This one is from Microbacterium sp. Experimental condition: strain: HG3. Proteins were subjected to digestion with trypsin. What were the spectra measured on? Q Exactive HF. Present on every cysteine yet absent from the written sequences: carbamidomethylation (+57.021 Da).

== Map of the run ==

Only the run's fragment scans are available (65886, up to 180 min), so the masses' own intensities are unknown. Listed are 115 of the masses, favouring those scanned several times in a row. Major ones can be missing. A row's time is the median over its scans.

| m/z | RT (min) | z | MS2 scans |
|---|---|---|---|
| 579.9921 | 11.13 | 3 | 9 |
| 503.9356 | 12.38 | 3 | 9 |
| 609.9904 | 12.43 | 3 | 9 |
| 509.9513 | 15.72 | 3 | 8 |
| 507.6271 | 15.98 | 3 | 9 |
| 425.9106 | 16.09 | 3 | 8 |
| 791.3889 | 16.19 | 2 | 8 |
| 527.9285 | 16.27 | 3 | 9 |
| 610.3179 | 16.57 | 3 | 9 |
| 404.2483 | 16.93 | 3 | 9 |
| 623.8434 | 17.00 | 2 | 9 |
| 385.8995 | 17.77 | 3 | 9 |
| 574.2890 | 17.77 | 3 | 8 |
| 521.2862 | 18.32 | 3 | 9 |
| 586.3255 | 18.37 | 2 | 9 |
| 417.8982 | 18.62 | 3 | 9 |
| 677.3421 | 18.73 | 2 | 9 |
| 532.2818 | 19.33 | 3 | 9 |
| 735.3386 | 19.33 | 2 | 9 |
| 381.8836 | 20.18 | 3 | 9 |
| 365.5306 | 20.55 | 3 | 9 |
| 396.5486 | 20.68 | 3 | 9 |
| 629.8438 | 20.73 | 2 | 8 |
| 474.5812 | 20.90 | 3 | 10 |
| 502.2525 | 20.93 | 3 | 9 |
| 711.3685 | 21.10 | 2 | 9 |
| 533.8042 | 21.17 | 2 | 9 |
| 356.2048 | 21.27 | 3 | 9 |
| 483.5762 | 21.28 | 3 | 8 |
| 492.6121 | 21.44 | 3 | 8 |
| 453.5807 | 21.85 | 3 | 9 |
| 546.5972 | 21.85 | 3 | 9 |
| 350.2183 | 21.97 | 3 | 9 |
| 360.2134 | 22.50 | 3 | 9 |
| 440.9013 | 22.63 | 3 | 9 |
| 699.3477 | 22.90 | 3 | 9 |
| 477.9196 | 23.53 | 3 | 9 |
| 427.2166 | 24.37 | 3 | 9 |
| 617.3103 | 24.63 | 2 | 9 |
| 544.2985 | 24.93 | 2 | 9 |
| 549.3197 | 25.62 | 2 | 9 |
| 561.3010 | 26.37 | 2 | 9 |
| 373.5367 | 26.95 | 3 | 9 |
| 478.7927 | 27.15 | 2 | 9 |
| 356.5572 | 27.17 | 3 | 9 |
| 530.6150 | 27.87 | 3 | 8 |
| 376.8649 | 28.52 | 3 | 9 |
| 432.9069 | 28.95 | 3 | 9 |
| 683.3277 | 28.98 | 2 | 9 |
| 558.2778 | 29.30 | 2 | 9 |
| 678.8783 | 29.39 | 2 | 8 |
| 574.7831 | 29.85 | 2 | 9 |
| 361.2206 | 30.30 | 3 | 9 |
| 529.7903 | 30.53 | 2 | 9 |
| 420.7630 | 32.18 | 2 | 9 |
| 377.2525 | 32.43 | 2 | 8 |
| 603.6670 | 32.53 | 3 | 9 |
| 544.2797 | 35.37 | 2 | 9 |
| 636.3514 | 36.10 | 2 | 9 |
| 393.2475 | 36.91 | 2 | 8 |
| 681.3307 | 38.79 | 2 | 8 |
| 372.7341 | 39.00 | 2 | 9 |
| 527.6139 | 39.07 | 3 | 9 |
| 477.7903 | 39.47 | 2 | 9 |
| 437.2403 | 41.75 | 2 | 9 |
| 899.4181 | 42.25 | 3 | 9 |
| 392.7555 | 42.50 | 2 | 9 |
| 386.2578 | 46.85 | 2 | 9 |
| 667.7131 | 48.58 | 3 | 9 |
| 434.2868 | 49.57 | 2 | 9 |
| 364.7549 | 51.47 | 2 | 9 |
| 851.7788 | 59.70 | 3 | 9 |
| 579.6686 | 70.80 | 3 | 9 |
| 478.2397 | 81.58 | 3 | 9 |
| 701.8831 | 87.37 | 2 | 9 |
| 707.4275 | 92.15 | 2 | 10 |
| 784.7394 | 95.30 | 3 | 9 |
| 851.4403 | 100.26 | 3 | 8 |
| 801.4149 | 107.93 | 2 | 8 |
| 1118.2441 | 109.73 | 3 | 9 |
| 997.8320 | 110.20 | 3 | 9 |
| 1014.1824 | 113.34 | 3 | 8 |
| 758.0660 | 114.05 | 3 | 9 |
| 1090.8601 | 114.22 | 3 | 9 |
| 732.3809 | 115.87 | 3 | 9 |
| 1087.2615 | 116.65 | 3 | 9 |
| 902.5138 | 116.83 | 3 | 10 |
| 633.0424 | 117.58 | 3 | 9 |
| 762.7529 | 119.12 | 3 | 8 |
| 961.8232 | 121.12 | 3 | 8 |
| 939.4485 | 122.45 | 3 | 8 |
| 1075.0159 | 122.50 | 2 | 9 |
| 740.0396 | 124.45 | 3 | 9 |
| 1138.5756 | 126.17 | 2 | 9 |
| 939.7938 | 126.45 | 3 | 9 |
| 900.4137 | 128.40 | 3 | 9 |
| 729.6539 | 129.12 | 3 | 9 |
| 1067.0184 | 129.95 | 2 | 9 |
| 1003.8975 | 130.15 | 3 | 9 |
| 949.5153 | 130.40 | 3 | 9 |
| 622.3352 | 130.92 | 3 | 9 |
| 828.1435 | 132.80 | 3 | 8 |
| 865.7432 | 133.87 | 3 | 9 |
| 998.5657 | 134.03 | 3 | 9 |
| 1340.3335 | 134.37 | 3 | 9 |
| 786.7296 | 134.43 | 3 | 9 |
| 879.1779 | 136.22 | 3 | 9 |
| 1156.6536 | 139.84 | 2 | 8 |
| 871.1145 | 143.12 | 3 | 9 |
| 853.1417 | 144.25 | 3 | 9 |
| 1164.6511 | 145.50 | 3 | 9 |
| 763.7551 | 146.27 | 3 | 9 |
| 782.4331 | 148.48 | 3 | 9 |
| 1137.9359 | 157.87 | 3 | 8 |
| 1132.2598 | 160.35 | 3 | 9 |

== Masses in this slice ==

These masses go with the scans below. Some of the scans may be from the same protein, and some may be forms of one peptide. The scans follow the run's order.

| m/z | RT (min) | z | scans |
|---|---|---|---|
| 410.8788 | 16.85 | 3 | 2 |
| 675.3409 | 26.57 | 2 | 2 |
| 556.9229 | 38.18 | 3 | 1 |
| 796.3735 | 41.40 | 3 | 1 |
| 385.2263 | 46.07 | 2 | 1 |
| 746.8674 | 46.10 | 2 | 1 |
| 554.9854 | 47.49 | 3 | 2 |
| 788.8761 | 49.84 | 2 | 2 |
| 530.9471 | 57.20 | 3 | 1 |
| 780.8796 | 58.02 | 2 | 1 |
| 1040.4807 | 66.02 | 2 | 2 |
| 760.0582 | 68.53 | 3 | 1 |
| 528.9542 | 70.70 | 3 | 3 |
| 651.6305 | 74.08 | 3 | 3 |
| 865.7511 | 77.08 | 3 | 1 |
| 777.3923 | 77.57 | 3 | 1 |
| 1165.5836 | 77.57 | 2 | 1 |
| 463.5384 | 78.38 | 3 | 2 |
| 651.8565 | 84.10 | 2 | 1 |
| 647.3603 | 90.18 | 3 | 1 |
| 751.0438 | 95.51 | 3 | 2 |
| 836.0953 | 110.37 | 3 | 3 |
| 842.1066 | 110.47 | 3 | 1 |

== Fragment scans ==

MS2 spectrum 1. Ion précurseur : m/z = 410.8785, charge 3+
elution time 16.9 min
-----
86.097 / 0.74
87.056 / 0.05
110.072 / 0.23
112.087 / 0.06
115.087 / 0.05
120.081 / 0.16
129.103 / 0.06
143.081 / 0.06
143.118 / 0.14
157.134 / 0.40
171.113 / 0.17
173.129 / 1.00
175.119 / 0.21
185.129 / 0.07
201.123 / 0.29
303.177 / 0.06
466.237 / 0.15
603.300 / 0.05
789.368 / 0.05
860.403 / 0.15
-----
What it could be:
1) SIVAAGEHYAGR (99%)
Labelled peaks: a2 = 173.129; imm(L/I) = 86.097; b2 = 201.123; imm(H) = 110.072; y1 = 175.119; VA internal = 171.113; y8 = 860.403; y4 = 466.237; VA-CO internal = 143.118; AA internal = 143.081; imm(R-NH3) = 112.087; y3 = 303.177; AA-CO internal = 115.087; y7 = 789.368; y5 = 603.300

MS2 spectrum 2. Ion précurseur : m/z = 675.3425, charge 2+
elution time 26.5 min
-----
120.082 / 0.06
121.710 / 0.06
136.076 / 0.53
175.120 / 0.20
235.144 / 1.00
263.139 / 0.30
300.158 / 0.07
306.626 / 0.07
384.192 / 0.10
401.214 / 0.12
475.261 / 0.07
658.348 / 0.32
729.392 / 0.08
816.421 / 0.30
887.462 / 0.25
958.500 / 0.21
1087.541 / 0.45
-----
What it could be:
1) YVEAASASGLPER (90%)
Labelled peaks: a2 = 235.144; imm(Y) = 136.076; y11 = 1087.541; y6 = 658.348; b2 = 263.139; y8 = 816.421; y9 = 887.462; y10 = 958.500; y1 = 175.120; y3 = 401.214; y3-NH3 = 384.192; y7 = 729.392; VEA internal = 300.158

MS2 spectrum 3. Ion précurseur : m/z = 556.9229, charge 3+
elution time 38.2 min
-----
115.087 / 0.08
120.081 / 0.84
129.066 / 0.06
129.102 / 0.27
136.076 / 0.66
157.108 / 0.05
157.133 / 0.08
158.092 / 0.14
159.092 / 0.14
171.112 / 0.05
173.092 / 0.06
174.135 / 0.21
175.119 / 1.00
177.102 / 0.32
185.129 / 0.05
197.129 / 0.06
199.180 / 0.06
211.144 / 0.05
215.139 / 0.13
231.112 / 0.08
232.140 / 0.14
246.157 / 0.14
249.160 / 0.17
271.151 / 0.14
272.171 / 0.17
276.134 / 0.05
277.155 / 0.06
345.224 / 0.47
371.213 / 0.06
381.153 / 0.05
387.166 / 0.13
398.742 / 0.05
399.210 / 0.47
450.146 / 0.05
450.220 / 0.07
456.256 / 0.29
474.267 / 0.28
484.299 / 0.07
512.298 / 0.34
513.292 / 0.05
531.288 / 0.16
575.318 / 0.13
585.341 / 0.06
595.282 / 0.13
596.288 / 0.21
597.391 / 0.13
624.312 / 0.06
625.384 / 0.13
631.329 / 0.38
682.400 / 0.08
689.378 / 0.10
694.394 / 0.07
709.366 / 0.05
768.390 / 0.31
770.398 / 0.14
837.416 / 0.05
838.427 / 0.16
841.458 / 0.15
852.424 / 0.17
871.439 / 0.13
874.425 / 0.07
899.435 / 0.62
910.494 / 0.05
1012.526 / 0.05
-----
What it could be: not identified

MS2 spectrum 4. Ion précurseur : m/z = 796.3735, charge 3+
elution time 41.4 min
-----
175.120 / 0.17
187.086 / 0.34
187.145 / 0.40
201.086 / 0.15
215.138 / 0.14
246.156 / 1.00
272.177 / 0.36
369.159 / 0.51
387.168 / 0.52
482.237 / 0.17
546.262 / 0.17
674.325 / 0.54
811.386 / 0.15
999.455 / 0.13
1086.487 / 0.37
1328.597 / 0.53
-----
What it could be:
1) EAWLAASETVGNASSTHGAGQDAR as its M+1 isotope (90%)
Protein: Cysteine desulfurase family protein (PWF71_08795, A0AAJ5SFU2, Microbacterium maritypicum)
Labelled peaks: y2 = 246.156; y7 = 674.325; y14 = 1328.597; b3 = 387.168; b3-H2O = 369.159; y11 = 1086.487; y1 = 175.120; y5 = 546.262; b4-H2O = 482.237; y8 = 811.386; b2 = 201.086; y10 = 999.455

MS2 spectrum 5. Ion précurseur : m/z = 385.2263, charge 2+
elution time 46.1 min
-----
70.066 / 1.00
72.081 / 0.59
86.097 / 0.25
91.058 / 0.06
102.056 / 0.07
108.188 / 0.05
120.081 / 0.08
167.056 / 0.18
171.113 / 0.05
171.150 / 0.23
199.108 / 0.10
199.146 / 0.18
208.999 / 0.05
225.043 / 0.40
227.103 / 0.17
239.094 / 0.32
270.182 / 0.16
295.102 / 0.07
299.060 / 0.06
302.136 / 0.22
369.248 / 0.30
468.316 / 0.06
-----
What it could be:
1) VVVAVPEG (90%)
Labelled peaks: imm(P) = 70.066; imm(V) = 72.081; b4 = 369.248; a2 = 171.150; y3 = 302.136; b2 = 199.146; PE internal = 227.103; VVA internal = 270.182; PE-CO internal = 199.108; imm(E) = 102.056; b5 = 468.316; VA internal = 171.113

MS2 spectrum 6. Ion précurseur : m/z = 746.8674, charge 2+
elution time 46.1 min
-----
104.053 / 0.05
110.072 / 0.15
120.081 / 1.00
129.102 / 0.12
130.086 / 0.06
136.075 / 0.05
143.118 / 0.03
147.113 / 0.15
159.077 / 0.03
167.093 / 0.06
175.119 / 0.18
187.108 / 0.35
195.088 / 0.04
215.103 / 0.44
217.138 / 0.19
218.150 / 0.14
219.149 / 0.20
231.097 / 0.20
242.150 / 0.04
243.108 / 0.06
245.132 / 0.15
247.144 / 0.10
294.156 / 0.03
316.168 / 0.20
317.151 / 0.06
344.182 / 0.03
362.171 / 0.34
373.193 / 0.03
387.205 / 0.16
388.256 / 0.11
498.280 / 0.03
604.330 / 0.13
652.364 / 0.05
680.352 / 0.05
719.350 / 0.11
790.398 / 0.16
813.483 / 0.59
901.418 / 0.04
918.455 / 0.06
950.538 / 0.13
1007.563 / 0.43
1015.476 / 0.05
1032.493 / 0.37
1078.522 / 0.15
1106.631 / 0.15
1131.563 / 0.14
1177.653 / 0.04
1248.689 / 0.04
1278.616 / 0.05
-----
What it could be:
1) DVFVNQADSEGIAK (99%)
Labelled peaks: imm(F) = 120.081; b2 = 215.103; y10 = 1032.493; a2 = 187.108; b3 = 362.171; VF-CO internal = 219.149; y8 = 790.398; y1 = 147.113; y2 = 218.150; y11 = 1131.563; y6 = 604.330; y1-H2O = 129.102; y4 = 388.256; y7 = 719.350; VF internal = 247.144; y1-NH3 = 130.086; y9 = 918.455; NQ internal = 243.108; y13-H2O^2 = 680.352; y10-NH3 = 1015.476; y9-NH3 = 901.418; GIA internal = 242.150

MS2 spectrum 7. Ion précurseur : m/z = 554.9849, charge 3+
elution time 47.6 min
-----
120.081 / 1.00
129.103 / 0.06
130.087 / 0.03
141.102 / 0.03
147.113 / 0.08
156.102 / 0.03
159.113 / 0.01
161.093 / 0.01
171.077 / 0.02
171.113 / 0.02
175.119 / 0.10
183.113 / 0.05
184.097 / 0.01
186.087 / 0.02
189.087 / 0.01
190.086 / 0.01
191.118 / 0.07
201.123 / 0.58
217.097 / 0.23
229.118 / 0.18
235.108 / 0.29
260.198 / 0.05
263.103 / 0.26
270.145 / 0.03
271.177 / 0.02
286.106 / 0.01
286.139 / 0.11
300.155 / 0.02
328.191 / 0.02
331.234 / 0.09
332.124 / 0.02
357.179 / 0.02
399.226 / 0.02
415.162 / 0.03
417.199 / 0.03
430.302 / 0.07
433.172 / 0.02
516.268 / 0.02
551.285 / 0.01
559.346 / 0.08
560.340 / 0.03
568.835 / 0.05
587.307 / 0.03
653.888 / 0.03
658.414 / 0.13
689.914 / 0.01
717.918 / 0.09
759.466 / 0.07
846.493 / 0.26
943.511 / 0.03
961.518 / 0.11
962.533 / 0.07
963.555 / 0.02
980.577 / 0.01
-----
What it could be:
1) DLGAGLGVGGHLTALRR (90%)
Labelled peaks: a2 = 201.123; b2 = 229.118; b3 = 286.139; y1 = 175.119; y15^2 = 717.918; y11^2 = 568.835; y13^2 = 653.888; GAG internal = 186.087; y9-NH3 = 963.555; b4 = 357.179; y9 = 980.577
Probably co-isolated: FDSTVEVALK, charge 2, m/z 554.80; its peaks: y1 = 147.113; y2 = 260.198; b2 = 263.103; y3 = 331.234; y4 = 430.302; y5 = 559.346; y6 = 658.414; y7 = 759.466; y8 = 846.493; y9 = 961.518

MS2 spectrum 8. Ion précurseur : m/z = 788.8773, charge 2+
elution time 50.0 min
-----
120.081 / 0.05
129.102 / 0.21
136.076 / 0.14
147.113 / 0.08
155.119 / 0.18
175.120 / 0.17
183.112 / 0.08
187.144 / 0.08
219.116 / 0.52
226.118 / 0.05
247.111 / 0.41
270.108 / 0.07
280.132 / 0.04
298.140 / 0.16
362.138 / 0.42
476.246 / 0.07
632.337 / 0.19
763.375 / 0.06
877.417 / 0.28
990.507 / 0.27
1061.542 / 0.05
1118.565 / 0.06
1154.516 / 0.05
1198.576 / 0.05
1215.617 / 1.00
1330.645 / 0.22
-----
What it could be:
1) M[Oxidation]VDPGALNMGVTAER (99%)
Protein: Thiolase family protein (NMQ05_08500, A0ACD4BAB6, Microbacterium maritypicum)
Labelled peaks: y12 = 1215.617; a2 = 219.116; b3 = 362.138; b2 = 247.111; y8 = 877.417; y9 = 990.507; y13 = 1330.645; y6 = 632.337; y1 = 175.120; b3-CH4SO = 298.140; b2-CH4SO = 183.112; y4 = 476.246; DPG internal = 270.108; y7 = 763.375; y11 = 1118.565; PGA internal = 226.118; y10 = 1061.542

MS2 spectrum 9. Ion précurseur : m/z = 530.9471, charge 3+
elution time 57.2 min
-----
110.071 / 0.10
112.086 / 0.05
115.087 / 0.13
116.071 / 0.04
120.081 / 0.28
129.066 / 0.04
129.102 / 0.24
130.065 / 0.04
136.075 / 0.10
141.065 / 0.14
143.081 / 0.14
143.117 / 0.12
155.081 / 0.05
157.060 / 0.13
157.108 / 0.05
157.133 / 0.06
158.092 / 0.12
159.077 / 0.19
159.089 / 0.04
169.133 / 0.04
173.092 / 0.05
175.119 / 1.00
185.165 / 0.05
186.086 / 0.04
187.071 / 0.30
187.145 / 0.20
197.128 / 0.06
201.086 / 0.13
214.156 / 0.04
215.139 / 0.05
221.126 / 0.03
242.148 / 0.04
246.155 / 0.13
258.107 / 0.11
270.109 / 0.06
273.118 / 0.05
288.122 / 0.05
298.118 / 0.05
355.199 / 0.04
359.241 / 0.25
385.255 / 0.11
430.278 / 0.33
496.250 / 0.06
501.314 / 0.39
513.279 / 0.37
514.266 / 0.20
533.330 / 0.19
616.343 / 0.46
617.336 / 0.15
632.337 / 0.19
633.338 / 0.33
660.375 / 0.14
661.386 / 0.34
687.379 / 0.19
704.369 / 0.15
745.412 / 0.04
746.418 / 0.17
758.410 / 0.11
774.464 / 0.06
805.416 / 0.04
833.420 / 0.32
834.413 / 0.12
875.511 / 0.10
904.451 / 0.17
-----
What it could be:
1) LDRTFAEAADAALAR (99%)
Labelled peaks: y1 = 175.119; y6 = 616.343; y5 = 501.314; b5 = 633.338; y4 = 430.278; b7 = 833.420; AD internal = 187.071; imm(F) = 120.081; y3 = 359.241; y7 = 687.379; AD-CO internal = 159.077; b8 = 904.451; b6 = 704.369; AA internal = 143.081; AE internal = 201.086; AA-CO internal = 115.087; y2 = 246.155; y1-NH3 = 158.092; y8 = 758.410; AAD internal = 258.107; imm(R-NH3) = 112.086; AE-CO internal = 173.092; y1-H2O = 157.108; a7 = 805.416

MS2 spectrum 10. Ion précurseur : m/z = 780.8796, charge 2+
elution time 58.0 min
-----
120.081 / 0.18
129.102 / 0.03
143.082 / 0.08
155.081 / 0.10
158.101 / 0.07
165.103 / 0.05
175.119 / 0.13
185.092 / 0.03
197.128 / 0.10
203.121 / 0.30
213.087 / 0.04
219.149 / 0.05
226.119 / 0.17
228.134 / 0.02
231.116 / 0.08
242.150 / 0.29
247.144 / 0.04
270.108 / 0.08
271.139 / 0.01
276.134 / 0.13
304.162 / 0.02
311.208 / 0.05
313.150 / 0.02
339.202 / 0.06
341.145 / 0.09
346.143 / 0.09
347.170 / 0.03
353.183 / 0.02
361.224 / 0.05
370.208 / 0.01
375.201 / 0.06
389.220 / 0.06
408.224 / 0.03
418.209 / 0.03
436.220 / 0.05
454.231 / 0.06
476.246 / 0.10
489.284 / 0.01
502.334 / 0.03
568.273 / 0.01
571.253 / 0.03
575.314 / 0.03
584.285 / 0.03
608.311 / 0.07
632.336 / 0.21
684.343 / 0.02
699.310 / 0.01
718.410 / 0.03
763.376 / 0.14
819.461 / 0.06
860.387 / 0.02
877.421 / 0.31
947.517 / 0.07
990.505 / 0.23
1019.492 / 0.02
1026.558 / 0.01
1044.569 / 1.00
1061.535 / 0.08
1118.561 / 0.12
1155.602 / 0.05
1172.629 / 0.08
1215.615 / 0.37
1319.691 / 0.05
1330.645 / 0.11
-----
Against scan 8, this peptide measures about 16.00 Da lighter. The peaks in common include that scan's y6, y7, y8, y9, y10, y11, y12 and y13. Shifted by that mass: scan 8's b2 to 231.116, b3 to 346.143.
What it could be:
1) MVDPGALNMGVTAER (99%)
Protein: Thiolase family protein (NMQ05_08500, A0ACD4BAB6, Microbacterium maritypicum)
Labelled peaks: y12 = 1215.615; y8 = 877.421; a2 = 203.121; y9 = 990.505; y6 = 632.336; PGA internal = 226.119; y7 = 763.376; y1 = 175.119; y11 = 1118.561; y13 = 1330.645; y4 = 476.246; PG internal = 155.081; b3 = 346.143; DPGA internal = 341.145; DPG internal = 270.108; b2 = 231.116; y10 = 1061.535; y12^2 = 608.311; PGAL internal = 339.202; y3 = 375.201; DP internal = 213.087; DP-CO internal = 185.092; PGALNM internal = 584.285; b6 = 571.253; y5 = 575.314; y8-NH3 = 860.387; y2 = 304.162; LN internal = 228.134; b7 = 684.343
Probably co-isolated: AAVFQPGATSETLIR, charge 2, m/z 780.92; its peaks: b2 = 143.082; b3 = 242.150; b4 = 389.220; y4 = 502.334; y6 = 718.410; y7 = 819.461; y9 = 947.517; y10 = 1044.569; y11 = 1172.629; y12 = 1319.691

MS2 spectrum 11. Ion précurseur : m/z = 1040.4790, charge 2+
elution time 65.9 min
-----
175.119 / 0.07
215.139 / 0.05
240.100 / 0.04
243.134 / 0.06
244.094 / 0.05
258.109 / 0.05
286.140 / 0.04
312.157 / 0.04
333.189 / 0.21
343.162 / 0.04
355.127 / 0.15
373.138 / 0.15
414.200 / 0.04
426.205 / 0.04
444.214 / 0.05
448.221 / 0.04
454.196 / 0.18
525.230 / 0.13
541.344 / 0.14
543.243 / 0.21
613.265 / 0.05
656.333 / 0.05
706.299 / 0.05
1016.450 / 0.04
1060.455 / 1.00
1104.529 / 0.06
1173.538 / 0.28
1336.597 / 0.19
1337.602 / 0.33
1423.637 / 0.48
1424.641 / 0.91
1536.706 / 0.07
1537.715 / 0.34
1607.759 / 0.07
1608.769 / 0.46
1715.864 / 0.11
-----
What it could be:
1) EGADVAISYLPQEEEDASR as its M+1 isotope (90%)
Labelled peaks: y9 = 1060.455; y12 iso1 = 1424.641; y12 = 1423.637; y14 iso1 = 1608.769; y13 iso1 = 1537.715; y11 iso1 = 1337.602; y10 = 1173.538; y3 = 333.189; b6 = 543.243; y11 = 1336.597; b5-H2O = 454.196; b4 = 373.138; b4-H2O = 355.127; b6-H2O = 525.230; y1 = 175.119; y14 = 1607.759; y13 = 1536.706; b7 = 656.333; y6 = 706.299; b3 = 258.109; GAD internal = 244.094; GADV internal = 343.162; ADV internal = 286.140; y4 = 448.221; b3-H2O = 240.100

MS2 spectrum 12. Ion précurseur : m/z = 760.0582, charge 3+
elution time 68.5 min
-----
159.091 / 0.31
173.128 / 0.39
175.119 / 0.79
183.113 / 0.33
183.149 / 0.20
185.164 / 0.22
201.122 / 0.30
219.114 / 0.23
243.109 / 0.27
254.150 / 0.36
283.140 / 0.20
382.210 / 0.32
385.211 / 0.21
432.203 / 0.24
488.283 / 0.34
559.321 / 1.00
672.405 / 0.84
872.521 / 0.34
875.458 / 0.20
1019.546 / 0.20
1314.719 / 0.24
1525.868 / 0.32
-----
What it could be:
1) VTAGTSSPLTDGATM[Oxidation]SLLAGGGAVK (90%)
Protein: Thiolase family protein (NMQ05_08500, A0ACD4BAB6, Microbacterium maritypicum)
Labelled peaks: y7 = 559.321; y8 = 672.405; a2 = 173.128; b3-H2O = 254.150; y6 = 488.283; y10 = 872.521; b2-H2O = 183.113; b2 = 201.122; AGGG internal = 243.109; SSPL internal = 385.211

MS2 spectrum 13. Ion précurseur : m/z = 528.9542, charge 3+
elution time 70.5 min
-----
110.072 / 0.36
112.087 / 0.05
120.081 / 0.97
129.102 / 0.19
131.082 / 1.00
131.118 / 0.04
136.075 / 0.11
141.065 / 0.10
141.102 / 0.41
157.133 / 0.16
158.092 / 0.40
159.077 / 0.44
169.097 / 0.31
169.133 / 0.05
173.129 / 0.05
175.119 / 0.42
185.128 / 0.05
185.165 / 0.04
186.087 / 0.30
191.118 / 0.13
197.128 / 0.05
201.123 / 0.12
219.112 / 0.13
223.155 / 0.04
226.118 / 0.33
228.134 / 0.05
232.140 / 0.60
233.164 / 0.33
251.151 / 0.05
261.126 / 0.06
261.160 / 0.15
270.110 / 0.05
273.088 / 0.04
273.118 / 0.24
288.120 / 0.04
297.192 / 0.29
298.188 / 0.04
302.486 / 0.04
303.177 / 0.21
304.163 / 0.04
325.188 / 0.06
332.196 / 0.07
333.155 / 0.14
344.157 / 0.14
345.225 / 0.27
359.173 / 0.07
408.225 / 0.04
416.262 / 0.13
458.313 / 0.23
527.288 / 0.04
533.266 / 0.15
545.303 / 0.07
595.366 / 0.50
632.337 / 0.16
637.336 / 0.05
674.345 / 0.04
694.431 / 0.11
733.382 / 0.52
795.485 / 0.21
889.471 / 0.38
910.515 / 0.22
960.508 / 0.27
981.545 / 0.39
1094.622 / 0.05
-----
What it could be:
1) SANAFLADTVHIIGR (99%)
Protein: rRNA methyltransferase (MLI01_30510, A0A4Y4B9C5, Microbacterium maritypicum)
Labelled peaks: a2 = 131.082; imm(F) = 120.081; y2 = 232.140; y5 = 595.366; b2 = 159.077; y1 = 175.119; y1-NH3 = 158.092; y9 = 981.545; imm(H) = 110.072; FL-CO internal = 233.164; AN internal = 186.087; y3 = 345.225; b3 = 273.118; y4 = 458.313; y8 = 910.515; y7 = 795.485; LA-CO internal = 157.133; FL internal = 261.160; NAF internal = 333.155; b4 = 344.157; AF internal = 219.112; AF-CO internal = 191.118; TV internal = 201.123; y6 = 694.431; b2-H2O = 141.065; AFL internal = 332.196; LA internal = 185.128; y10 = 1094.622; imm(R-NH3) = 112.087; TV-CO internal = 173.129; HI internal = 251.151; ADT-H2O internal = 270.110; y5^2 = 298.188; HI-CO internal = 223.155; ADT internal = 288.120

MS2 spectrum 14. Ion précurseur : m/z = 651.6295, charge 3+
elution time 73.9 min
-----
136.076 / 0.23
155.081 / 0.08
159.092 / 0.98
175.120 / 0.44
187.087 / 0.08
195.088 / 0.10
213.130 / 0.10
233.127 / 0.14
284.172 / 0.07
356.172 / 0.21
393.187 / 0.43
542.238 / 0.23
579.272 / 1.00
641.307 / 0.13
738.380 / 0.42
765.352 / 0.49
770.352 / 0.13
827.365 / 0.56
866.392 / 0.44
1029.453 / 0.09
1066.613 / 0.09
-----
What it could be:
1) AFHGEVEGPYTWWSMR (99%)
Labelled peaks: y4 = 579.272; imm(W) = 159.092; b8 = 827.365; y5 = 765.352; y6 = 866.392; y1 = 175.120; y3 = 393.187; b5 = 542.238; imm(Y) = 136.076; b3 = 356.172; b7 = 770.352; b6 = 641.307; HG internal = 195.088; y7 = 1029.453; GP internal = 155.081

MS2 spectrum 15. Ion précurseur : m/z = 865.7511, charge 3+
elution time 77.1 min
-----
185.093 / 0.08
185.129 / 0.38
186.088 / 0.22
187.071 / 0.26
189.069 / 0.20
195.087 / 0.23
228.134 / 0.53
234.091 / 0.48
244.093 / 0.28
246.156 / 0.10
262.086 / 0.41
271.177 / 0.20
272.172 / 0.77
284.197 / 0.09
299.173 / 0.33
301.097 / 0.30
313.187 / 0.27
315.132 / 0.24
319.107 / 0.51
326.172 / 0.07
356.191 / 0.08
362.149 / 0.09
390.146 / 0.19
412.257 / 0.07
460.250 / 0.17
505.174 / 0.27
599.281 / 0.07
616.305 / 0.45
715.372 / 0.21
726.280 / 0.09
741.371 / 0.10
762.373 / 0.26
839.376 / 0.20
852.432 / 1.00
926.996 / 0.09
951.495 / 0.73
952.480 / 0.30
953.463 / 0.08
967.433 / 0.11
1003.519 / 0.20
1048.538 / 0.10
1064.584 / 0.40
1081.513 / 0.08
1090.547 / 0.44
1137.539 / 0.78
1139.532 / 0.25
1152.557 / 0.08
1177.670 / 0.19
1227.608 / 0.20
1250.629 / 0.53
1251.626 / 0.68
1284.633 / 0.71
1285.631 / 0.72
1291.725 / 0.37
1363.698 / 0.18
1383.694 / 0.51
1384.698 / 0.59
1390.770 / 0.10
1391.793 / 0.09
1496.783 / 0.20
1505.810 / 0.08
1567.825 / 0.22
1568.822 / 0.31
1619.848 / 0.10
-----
What it could be:
1) CTGADAEGTLNDVNLLVHVSQEPR (99%)
Labelled peaks: y7 = 852.432; y2 = 272.172; y8 = 951.495; b3 = 319.107; a2 = 234.091; y5 = 616.305; b2 = 262.086; y9 = 1064.584; y11 = 1291.725; b3-H2O = 301.097; GAD internal = 244.093; b5 = 505.174; GADA internal = 315.132; y6 = 715.372; b4 = 390.146; y10 = 1177.670; y14 = 1619.848; y12 = 1390.770; a4 = 362.149; y13 = 1505.810; y5-NH3 = 599.281

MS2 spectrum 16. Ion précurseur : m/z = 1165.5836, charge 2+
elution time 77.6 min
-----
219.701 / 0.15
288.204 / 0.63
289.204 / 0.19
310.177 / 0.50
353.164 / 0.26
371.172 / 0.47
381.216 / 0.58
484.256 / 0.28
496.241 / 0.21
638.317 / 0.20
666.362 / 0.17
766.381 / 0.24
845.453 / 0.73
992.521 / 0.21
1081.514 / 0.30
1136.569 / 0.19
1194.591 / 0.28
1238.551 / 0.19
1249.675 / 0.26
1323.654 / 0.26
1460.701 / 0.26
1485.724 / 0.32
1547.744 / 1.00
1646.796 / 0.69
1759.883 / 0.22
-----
What it could be:
1) VTPSWIVSHEISLDQAADAYK (99%)
Labelled peaks: y14 = 1547.744; y15 = 1646.796; y3 = 381.216; y2 = 310.177; PSW internal = 371.172; y10 = 1081.514; PSWI internal = 484.256; y11 = 1194.591; PSW-H2O internal = 353.164; y12 = 1323.654; y13 = 1460.701; b11 = 1249.675; y7 = 766.381; y16 = 1759.883; y4 = 496.241; y6 = 638.317; b10 = 1136.569; b6-H2O = 666.362

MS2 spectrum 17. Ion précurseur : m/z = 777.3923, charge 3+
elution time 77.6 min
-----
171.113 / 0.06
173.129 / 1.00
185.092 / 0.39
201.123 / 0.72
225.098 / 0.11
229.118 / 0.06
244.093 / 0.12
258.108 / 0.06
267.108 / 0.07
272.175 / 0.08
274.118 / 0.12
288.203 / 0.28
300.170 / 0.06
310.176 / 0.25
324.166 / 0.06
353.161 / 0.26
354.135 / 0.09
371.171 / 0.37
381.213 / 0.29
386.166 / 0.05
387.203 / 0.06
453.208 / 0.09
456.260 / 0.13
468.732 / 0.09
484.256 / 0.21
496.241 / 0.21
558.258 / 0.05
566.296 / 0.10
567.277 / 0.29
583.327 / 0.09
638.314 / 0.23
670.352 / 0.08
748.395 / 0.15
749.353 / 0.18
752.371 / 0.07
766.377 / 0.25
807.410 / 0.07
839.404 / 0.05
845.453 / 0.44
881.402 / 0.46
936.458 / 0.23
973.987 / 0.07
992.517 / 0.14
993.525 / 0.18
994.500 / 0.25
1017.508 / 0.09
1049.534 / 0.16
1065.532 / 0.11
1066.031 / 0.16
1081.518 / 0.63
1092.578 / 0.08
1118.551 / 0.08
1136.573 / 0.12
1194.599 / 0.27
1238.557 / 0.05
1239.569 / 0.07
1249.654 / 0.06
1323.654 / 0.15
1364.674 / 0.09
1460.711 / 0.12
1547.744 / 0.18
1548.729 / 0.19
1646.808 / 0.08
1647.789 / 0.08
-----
The same neutral mass as scan 16, in a different charge state and at about the same time. Shared peaks include scan 16's y6, y7, y10, y11, y12, y13, y14 and y15.
What it could be:
1) VTPSWIVSHEISLDQAADAYK (99%)
Labelled peaks: a2 = 173.129; b2 = 201.123; y10 = 1081.518; y8 = 881.402; PS internal = 185.092; PSW internal = 371.171; y5 = 567.277; y3 = 381.213; y11 = 1194.599; PSW-H2O internal = 353.161; y2 = 310.176; y9 = 994.500; y7 = 766.377; y6 = 638.314; PSWI internal = 484.256; y4 = 496.241; y7-NH3 = 749.353; y14 = 1547.744; y19^2 iso1 = 1066.031; y12 = 1323.654; DQ internal = 244.093; y13 = 1460.711; b10 = 1136.573; SW internal = 274.118; SH internal = 225.098; y19^2 = 1065.532; PSWIV internal = 583.327; VSHE internal = 453.208; y15 = 1646.808; b10-H2O = 1118.551; WI-CO internal = 272.175; HE internal = 267.108; AAD internal = 258.108; LD internal = 229.118; b11 = 1249.654; SWI internal = 387.203; WI internal = 300.170; VSH internal = 324.166; DQAA internal = 386.166

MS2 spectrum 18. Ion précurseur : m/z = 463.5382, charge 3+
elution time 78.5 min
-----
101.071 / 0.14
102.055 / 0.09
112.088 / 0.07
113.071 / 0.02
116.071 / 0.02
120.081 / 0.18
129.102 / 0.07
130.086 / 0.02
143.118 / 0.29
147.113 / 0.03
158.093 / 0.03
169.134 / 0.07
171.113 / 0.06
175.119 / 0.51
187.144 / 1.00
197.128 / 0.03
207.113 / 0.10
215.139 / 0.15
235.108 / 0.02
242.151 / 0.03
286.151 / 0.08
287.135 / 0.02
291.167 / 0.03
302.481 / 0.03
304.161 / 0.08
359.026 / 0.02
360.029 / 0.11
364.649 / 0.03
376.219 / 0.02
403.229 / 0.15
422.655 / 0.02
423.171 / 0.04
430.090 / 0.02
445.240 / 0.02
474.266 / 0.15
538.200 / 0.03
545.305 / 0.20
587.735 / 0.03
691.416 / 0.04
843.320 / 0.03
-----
What it could be:
1) TLVDDFDAAVER and a calcium ion in place of two protons (+37.947 Da), position not fixed by the fragments (90%)
Labelled peaks: a2 = 187.144; y1 = 175.119; AV-CO internal = 143.118; y5 = 545.305; imm(F) = 120.081; b2 = 215.139; y3 = 403.229; y4 = 474.266; imm(E) = 102.055; y2-H2O = 286.151; y2 = 304.161; imm(R-NH3) = 112.088; AV internal = 171.113; y7^2 = 423.171; y1-NH3 = 158.093; y9^2 = 538.200; AAV internal = 242.151; y10^2 = 587.735; b2-H2O = 197.128; y2-NH3 = 287.135

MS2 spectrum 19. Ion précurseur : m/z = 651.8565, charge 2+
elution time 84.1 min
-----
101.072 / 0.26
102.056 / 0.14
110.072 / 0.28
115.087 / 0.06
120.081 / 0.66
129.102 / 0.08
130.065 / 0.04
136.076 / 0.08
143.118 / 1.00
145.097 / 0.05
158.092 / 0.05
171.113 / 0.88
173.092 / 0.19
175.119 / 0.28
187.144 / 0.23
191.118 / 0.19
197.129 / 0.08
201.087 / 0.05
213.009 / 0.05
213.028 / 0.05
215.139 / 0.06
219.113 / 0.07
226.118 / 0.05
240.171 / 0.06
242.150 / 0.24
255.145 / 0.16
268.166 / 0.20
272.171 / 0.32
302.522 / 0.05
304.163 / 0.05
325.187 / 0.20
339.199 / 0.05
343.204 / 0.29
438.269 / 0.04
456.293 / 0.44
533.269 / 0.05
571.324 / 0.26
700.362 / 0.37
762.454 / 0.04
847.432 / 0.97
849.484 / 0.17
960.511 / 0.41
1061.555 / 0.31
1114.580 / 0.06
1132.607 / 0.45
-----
What it could be:
1) AVATLFEDLAPR (99%)
Protein: DUF3830 family protein (F6W70_17000, A0AAD3X1G0, Microbacterium maritypicum)
Labelled peaks: a2 = 143.118; b8 = 847.432; b2 = 171.113; imm(F) = 120.081; y10 = 1132.607; y4 = 456.293; b9 = 960.511; y6 = 700.362; y2 = 272.171; y9 = 1061.555; b4 = 343.204; y1 = 175.119; y5 = 571.324; b3 = 242.150; TL-CO internal = 187.144; b4-H2O = 325.187; AT internal = 173.092; y2-NH3 = 255.145; imm(E) = 102.056; TL-H2O internal = 197.129; y10-H2O = 1114.580; TL internal = 215.139; AT-CO internal = 145.097; y1-NH3 = 158.092; b5-H2O = 438.269

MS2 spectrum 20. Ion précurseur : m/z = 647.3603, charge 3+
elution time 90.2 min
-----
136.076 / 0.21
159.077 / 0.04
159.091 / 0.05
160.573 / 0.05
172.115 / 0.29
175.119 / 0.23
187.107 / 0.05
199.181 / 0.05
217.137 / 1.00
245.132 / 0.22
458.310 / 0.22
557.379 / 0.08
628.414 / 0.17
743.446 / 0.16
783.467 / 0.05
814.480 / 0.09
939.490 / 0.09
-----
What it could be:
1) MIEPLRADSLADAVAVLR (90%)
Labelled peaks: a2 = 217.137; y1 = 175.119; y4 = 458.310; b2 = 245.132; y6 = 628.414; y7 = 743.446; y8 = 814.480; y5 = 557.379

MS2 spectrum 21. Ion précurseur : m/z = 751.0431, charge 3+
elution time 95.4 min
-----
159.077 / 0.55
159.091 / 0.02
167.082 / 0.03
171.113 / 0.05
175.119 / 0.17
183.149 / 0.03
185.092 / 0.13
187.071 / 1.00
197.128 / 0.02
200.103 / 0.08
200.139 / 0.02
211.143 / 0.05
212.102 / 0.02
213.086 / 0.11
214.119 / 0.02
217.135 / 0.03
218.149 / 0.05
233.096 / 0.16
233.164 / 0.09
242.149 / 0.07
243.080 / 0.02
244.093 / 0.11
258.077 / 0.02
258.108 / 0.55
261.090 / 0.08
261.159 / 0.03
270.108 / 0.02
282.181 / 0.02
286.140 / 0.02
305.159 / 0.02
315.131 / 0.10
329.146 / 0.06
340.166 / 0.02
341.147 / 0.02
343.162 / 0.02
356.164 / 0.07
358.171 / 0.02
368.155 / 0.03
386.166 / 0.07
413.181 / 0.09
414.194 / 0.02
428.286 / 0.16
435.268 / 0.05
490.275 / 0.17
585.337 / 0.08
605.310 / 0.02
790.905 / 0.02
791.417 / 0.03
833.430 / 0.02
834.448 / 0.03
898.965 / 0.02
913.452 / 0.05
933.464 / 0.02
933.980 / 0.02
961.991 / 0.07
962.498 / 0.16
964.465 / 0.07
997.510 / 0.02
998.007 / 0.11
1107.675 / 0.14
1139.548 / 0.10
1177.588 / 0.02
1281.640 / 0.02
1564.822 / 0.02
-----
What it could be:
1) DAAAGADVALTRPEWYELFR (99%)
Labelled peaks: b2 = 187.071; b3 = 258.108; a2 = 159.077; y1 = 175.119; y16^2 iso1 = 962.498; GAD internal = 244.093; AGAD internal = 315.131; y8 = 1139.548; PEW internal = 413.181; LF-CO internal = 233.164; AAG internal = 200.103; y16^2 = 961.991; b5 = 386.166; b4 = 329.146; y6 = 913.452; y3 = 435.268; VA internal = 171.113; LF internal = 261.159; b5-H2O = 368.155; imm(W) = 159.091; y12^2 = 790.905; y2-NH3 = 305.159; GADV internal = 343.162; y15^2 = 933.464; y17^2 = 997.510; ADV internal = 286.140; b13^2 = 605.310; AAA internal = 214.119; a5 = 358.171

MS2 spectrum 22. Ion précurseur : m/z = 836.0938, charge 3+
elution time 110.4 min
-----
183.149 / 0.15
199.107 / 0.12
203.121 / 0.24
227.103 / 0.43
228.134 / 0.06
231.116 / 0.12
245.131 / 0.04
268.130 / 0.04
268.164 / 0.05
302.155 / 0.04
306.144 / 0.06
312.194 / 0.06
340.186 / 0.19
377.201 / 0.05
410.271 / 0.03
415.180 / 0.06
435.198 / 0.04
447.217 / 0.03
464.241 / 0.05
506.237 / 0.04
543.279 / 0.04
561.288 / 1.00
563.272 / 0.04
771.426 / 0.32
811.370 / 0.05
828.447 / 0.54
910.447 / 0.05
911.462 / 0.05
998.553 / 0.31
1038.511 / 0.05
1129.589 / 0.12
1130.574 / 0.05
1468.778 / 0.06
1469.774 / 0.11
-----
What it could be:
1) MVSFAFAGVQPEIMGIGPIPSTEK (90%)
Protein: Thiolase family protein (NMQ05_08500, A0ACD4BAB6, Microbacterium maritypicum)
Labelled peaks: y5 = 561.288; y8 = 828.447; PE internal = 227.103; y7 = 771.426; y10 = 998.553; a2 = 203.121; PEI internal = 340.186; y11 = 1129.589; b2 = 231.116; PE-CO internal = 199.107; SFA internal = 306.144; VQ internal = 228.134; y14 = 1468.778; PSTE internal = 415.180; b10 = 1038.511; b9 = 910.447; IGP internal = 268.164; y3 = 377.201; y4 = 464.241; b8 = 811.370; IMG internal = 302.155; IM internal = 245.131; y5-H2O = 543.279; y4-NH3 = 447.217

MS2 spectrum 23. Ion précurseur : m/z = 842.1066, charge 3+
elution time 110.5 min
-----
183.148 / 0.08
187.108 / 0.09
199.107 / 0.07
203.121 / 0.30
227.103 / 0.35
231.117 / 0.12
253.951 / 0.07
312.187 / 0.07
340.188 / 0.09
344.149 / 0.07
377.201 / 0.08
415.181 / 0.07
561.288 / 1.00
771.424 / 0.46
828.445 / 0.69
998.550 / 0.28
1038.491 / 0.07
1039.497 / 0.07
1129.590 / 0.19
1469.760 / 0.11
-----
What it could be:
1) MVSFAFAGVQPEIM[Oxidation]GIGPIPSTEK as its M+2 isotope (50%)
2) M[Oxidation]VSFAFAGVQPEIMGIGPIPSTEK as its M+2 isotope (35%)
3) MVSFAFAGVQP[Oxidation]EIMGIGPIPSTEK as its M+2 isotope (5%)
Protein: Thiolase family protein (NMQ05_08500, A0ACD4BAB6, Microbacterium maritypicum)
Labelled peaks, assuming the first: y5 = 561.288; y8 = 828.445; y7 = 771.424; PE internal = 227.103; a2 = 203.121; y10 = 998.550; b2 = 231.117; PEI internal = 340.188; VS internal = 187.108; y3 = 377.201; PE-CO internal = 199.107; PSTE internal = 415.181

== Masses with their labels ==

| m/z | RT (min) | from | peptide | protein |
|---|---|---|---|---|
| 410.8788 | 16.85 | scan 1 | SIVAAGEHYAGR | - |
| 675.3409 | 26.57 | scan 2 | YVEAASASGLPER | - |
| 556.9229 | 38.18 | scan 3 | unknown | - |
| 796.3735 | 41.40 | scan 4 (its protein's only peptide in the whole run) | EAWLAASETVGNASSTHGAGQDAR as its M+1 isotope | Cysteine desulfurase family protein (A0AAJ5SFU2) (rests on one peptide) |
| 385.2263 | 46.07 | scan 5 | VVVAVPEG | - |
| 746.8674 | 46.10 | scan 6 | DVFVNQADSEGIAK | - |
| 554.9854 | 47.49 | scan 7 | DLGAGLGVGGHLTALRR | - |
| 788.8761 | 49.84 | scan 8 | M[Oxidation]VDPGALNMGVTAER | Thiolase family protein (A0ACD4BAB6) |
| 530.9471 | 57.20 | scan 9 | LDRTFAEAADAALAR | - |
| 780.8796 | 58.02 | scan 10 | MVDPGALNMGVTAER | Thiolase family protein (A0ACD4BAB6) |
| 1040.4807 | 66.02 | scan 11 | EGADVAISYLPQEEEDASR as its M+1 isotope | - |
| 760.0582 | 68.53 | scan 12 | VTAGTSSPLTDGATM[Oxidation]SLLAGGGAVK | Thiolase family protein (A0ACD4BAB6) |
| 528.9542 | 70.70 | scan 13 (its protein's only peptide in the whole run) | SANAFLADTVHIIGR | rRNA methyltransferase (A0A4Y4B9C5) (rests on one peptide) |
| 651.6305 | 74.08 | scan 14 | AFHGEVEGPYTWWSMR | - |
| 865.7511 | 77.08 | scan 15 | CTGADAEGTLNDVNLLVHVSQEPR | - |
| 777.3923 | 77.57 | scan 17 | VTPSWIVSHEISLDQAADAYK | - |
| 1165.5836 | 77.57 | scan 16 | VTPSWIVSHEISLDQAADAYK | - |
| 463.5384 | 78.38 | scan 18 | TLVDDFDAAVER + a calcium ion in place of two protons (+37.947 Da) (site open) | - |
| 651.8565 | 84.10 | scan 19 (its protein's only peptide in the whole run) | AVATLFEDLAPR | DUF3830 family protein (A0AAD3X1G0) (rests on one peptide) |
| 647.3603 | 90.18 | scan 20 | MIEPLRADSLADAVAVLR | - |
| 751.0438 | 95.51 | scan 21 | DAAAGADVALTRPEWYELFR | - |
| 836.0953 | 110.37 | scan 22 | MVSFAFAGVQPEIMGIGPIPSTEK | Thiolase family protein (A0ACD4BAB6) |
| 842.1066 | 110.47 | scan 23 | MVSFAFAGVQPEIM[Oxidation]GIGPIPSTEK as its M+2 isotope (site uncertain) | Thiolase family protein (A0ACD4BAB6) |

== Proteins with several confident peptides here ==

- Scans 8, 10, 12, 22 and 23: 3 peptides of Thiolase family protein (NMQ05_08500, A0ACD4BAB6, Microbacterium maritypicum). These scans cover residues 145-159, 239-263 and 273-296 of its 401 residues.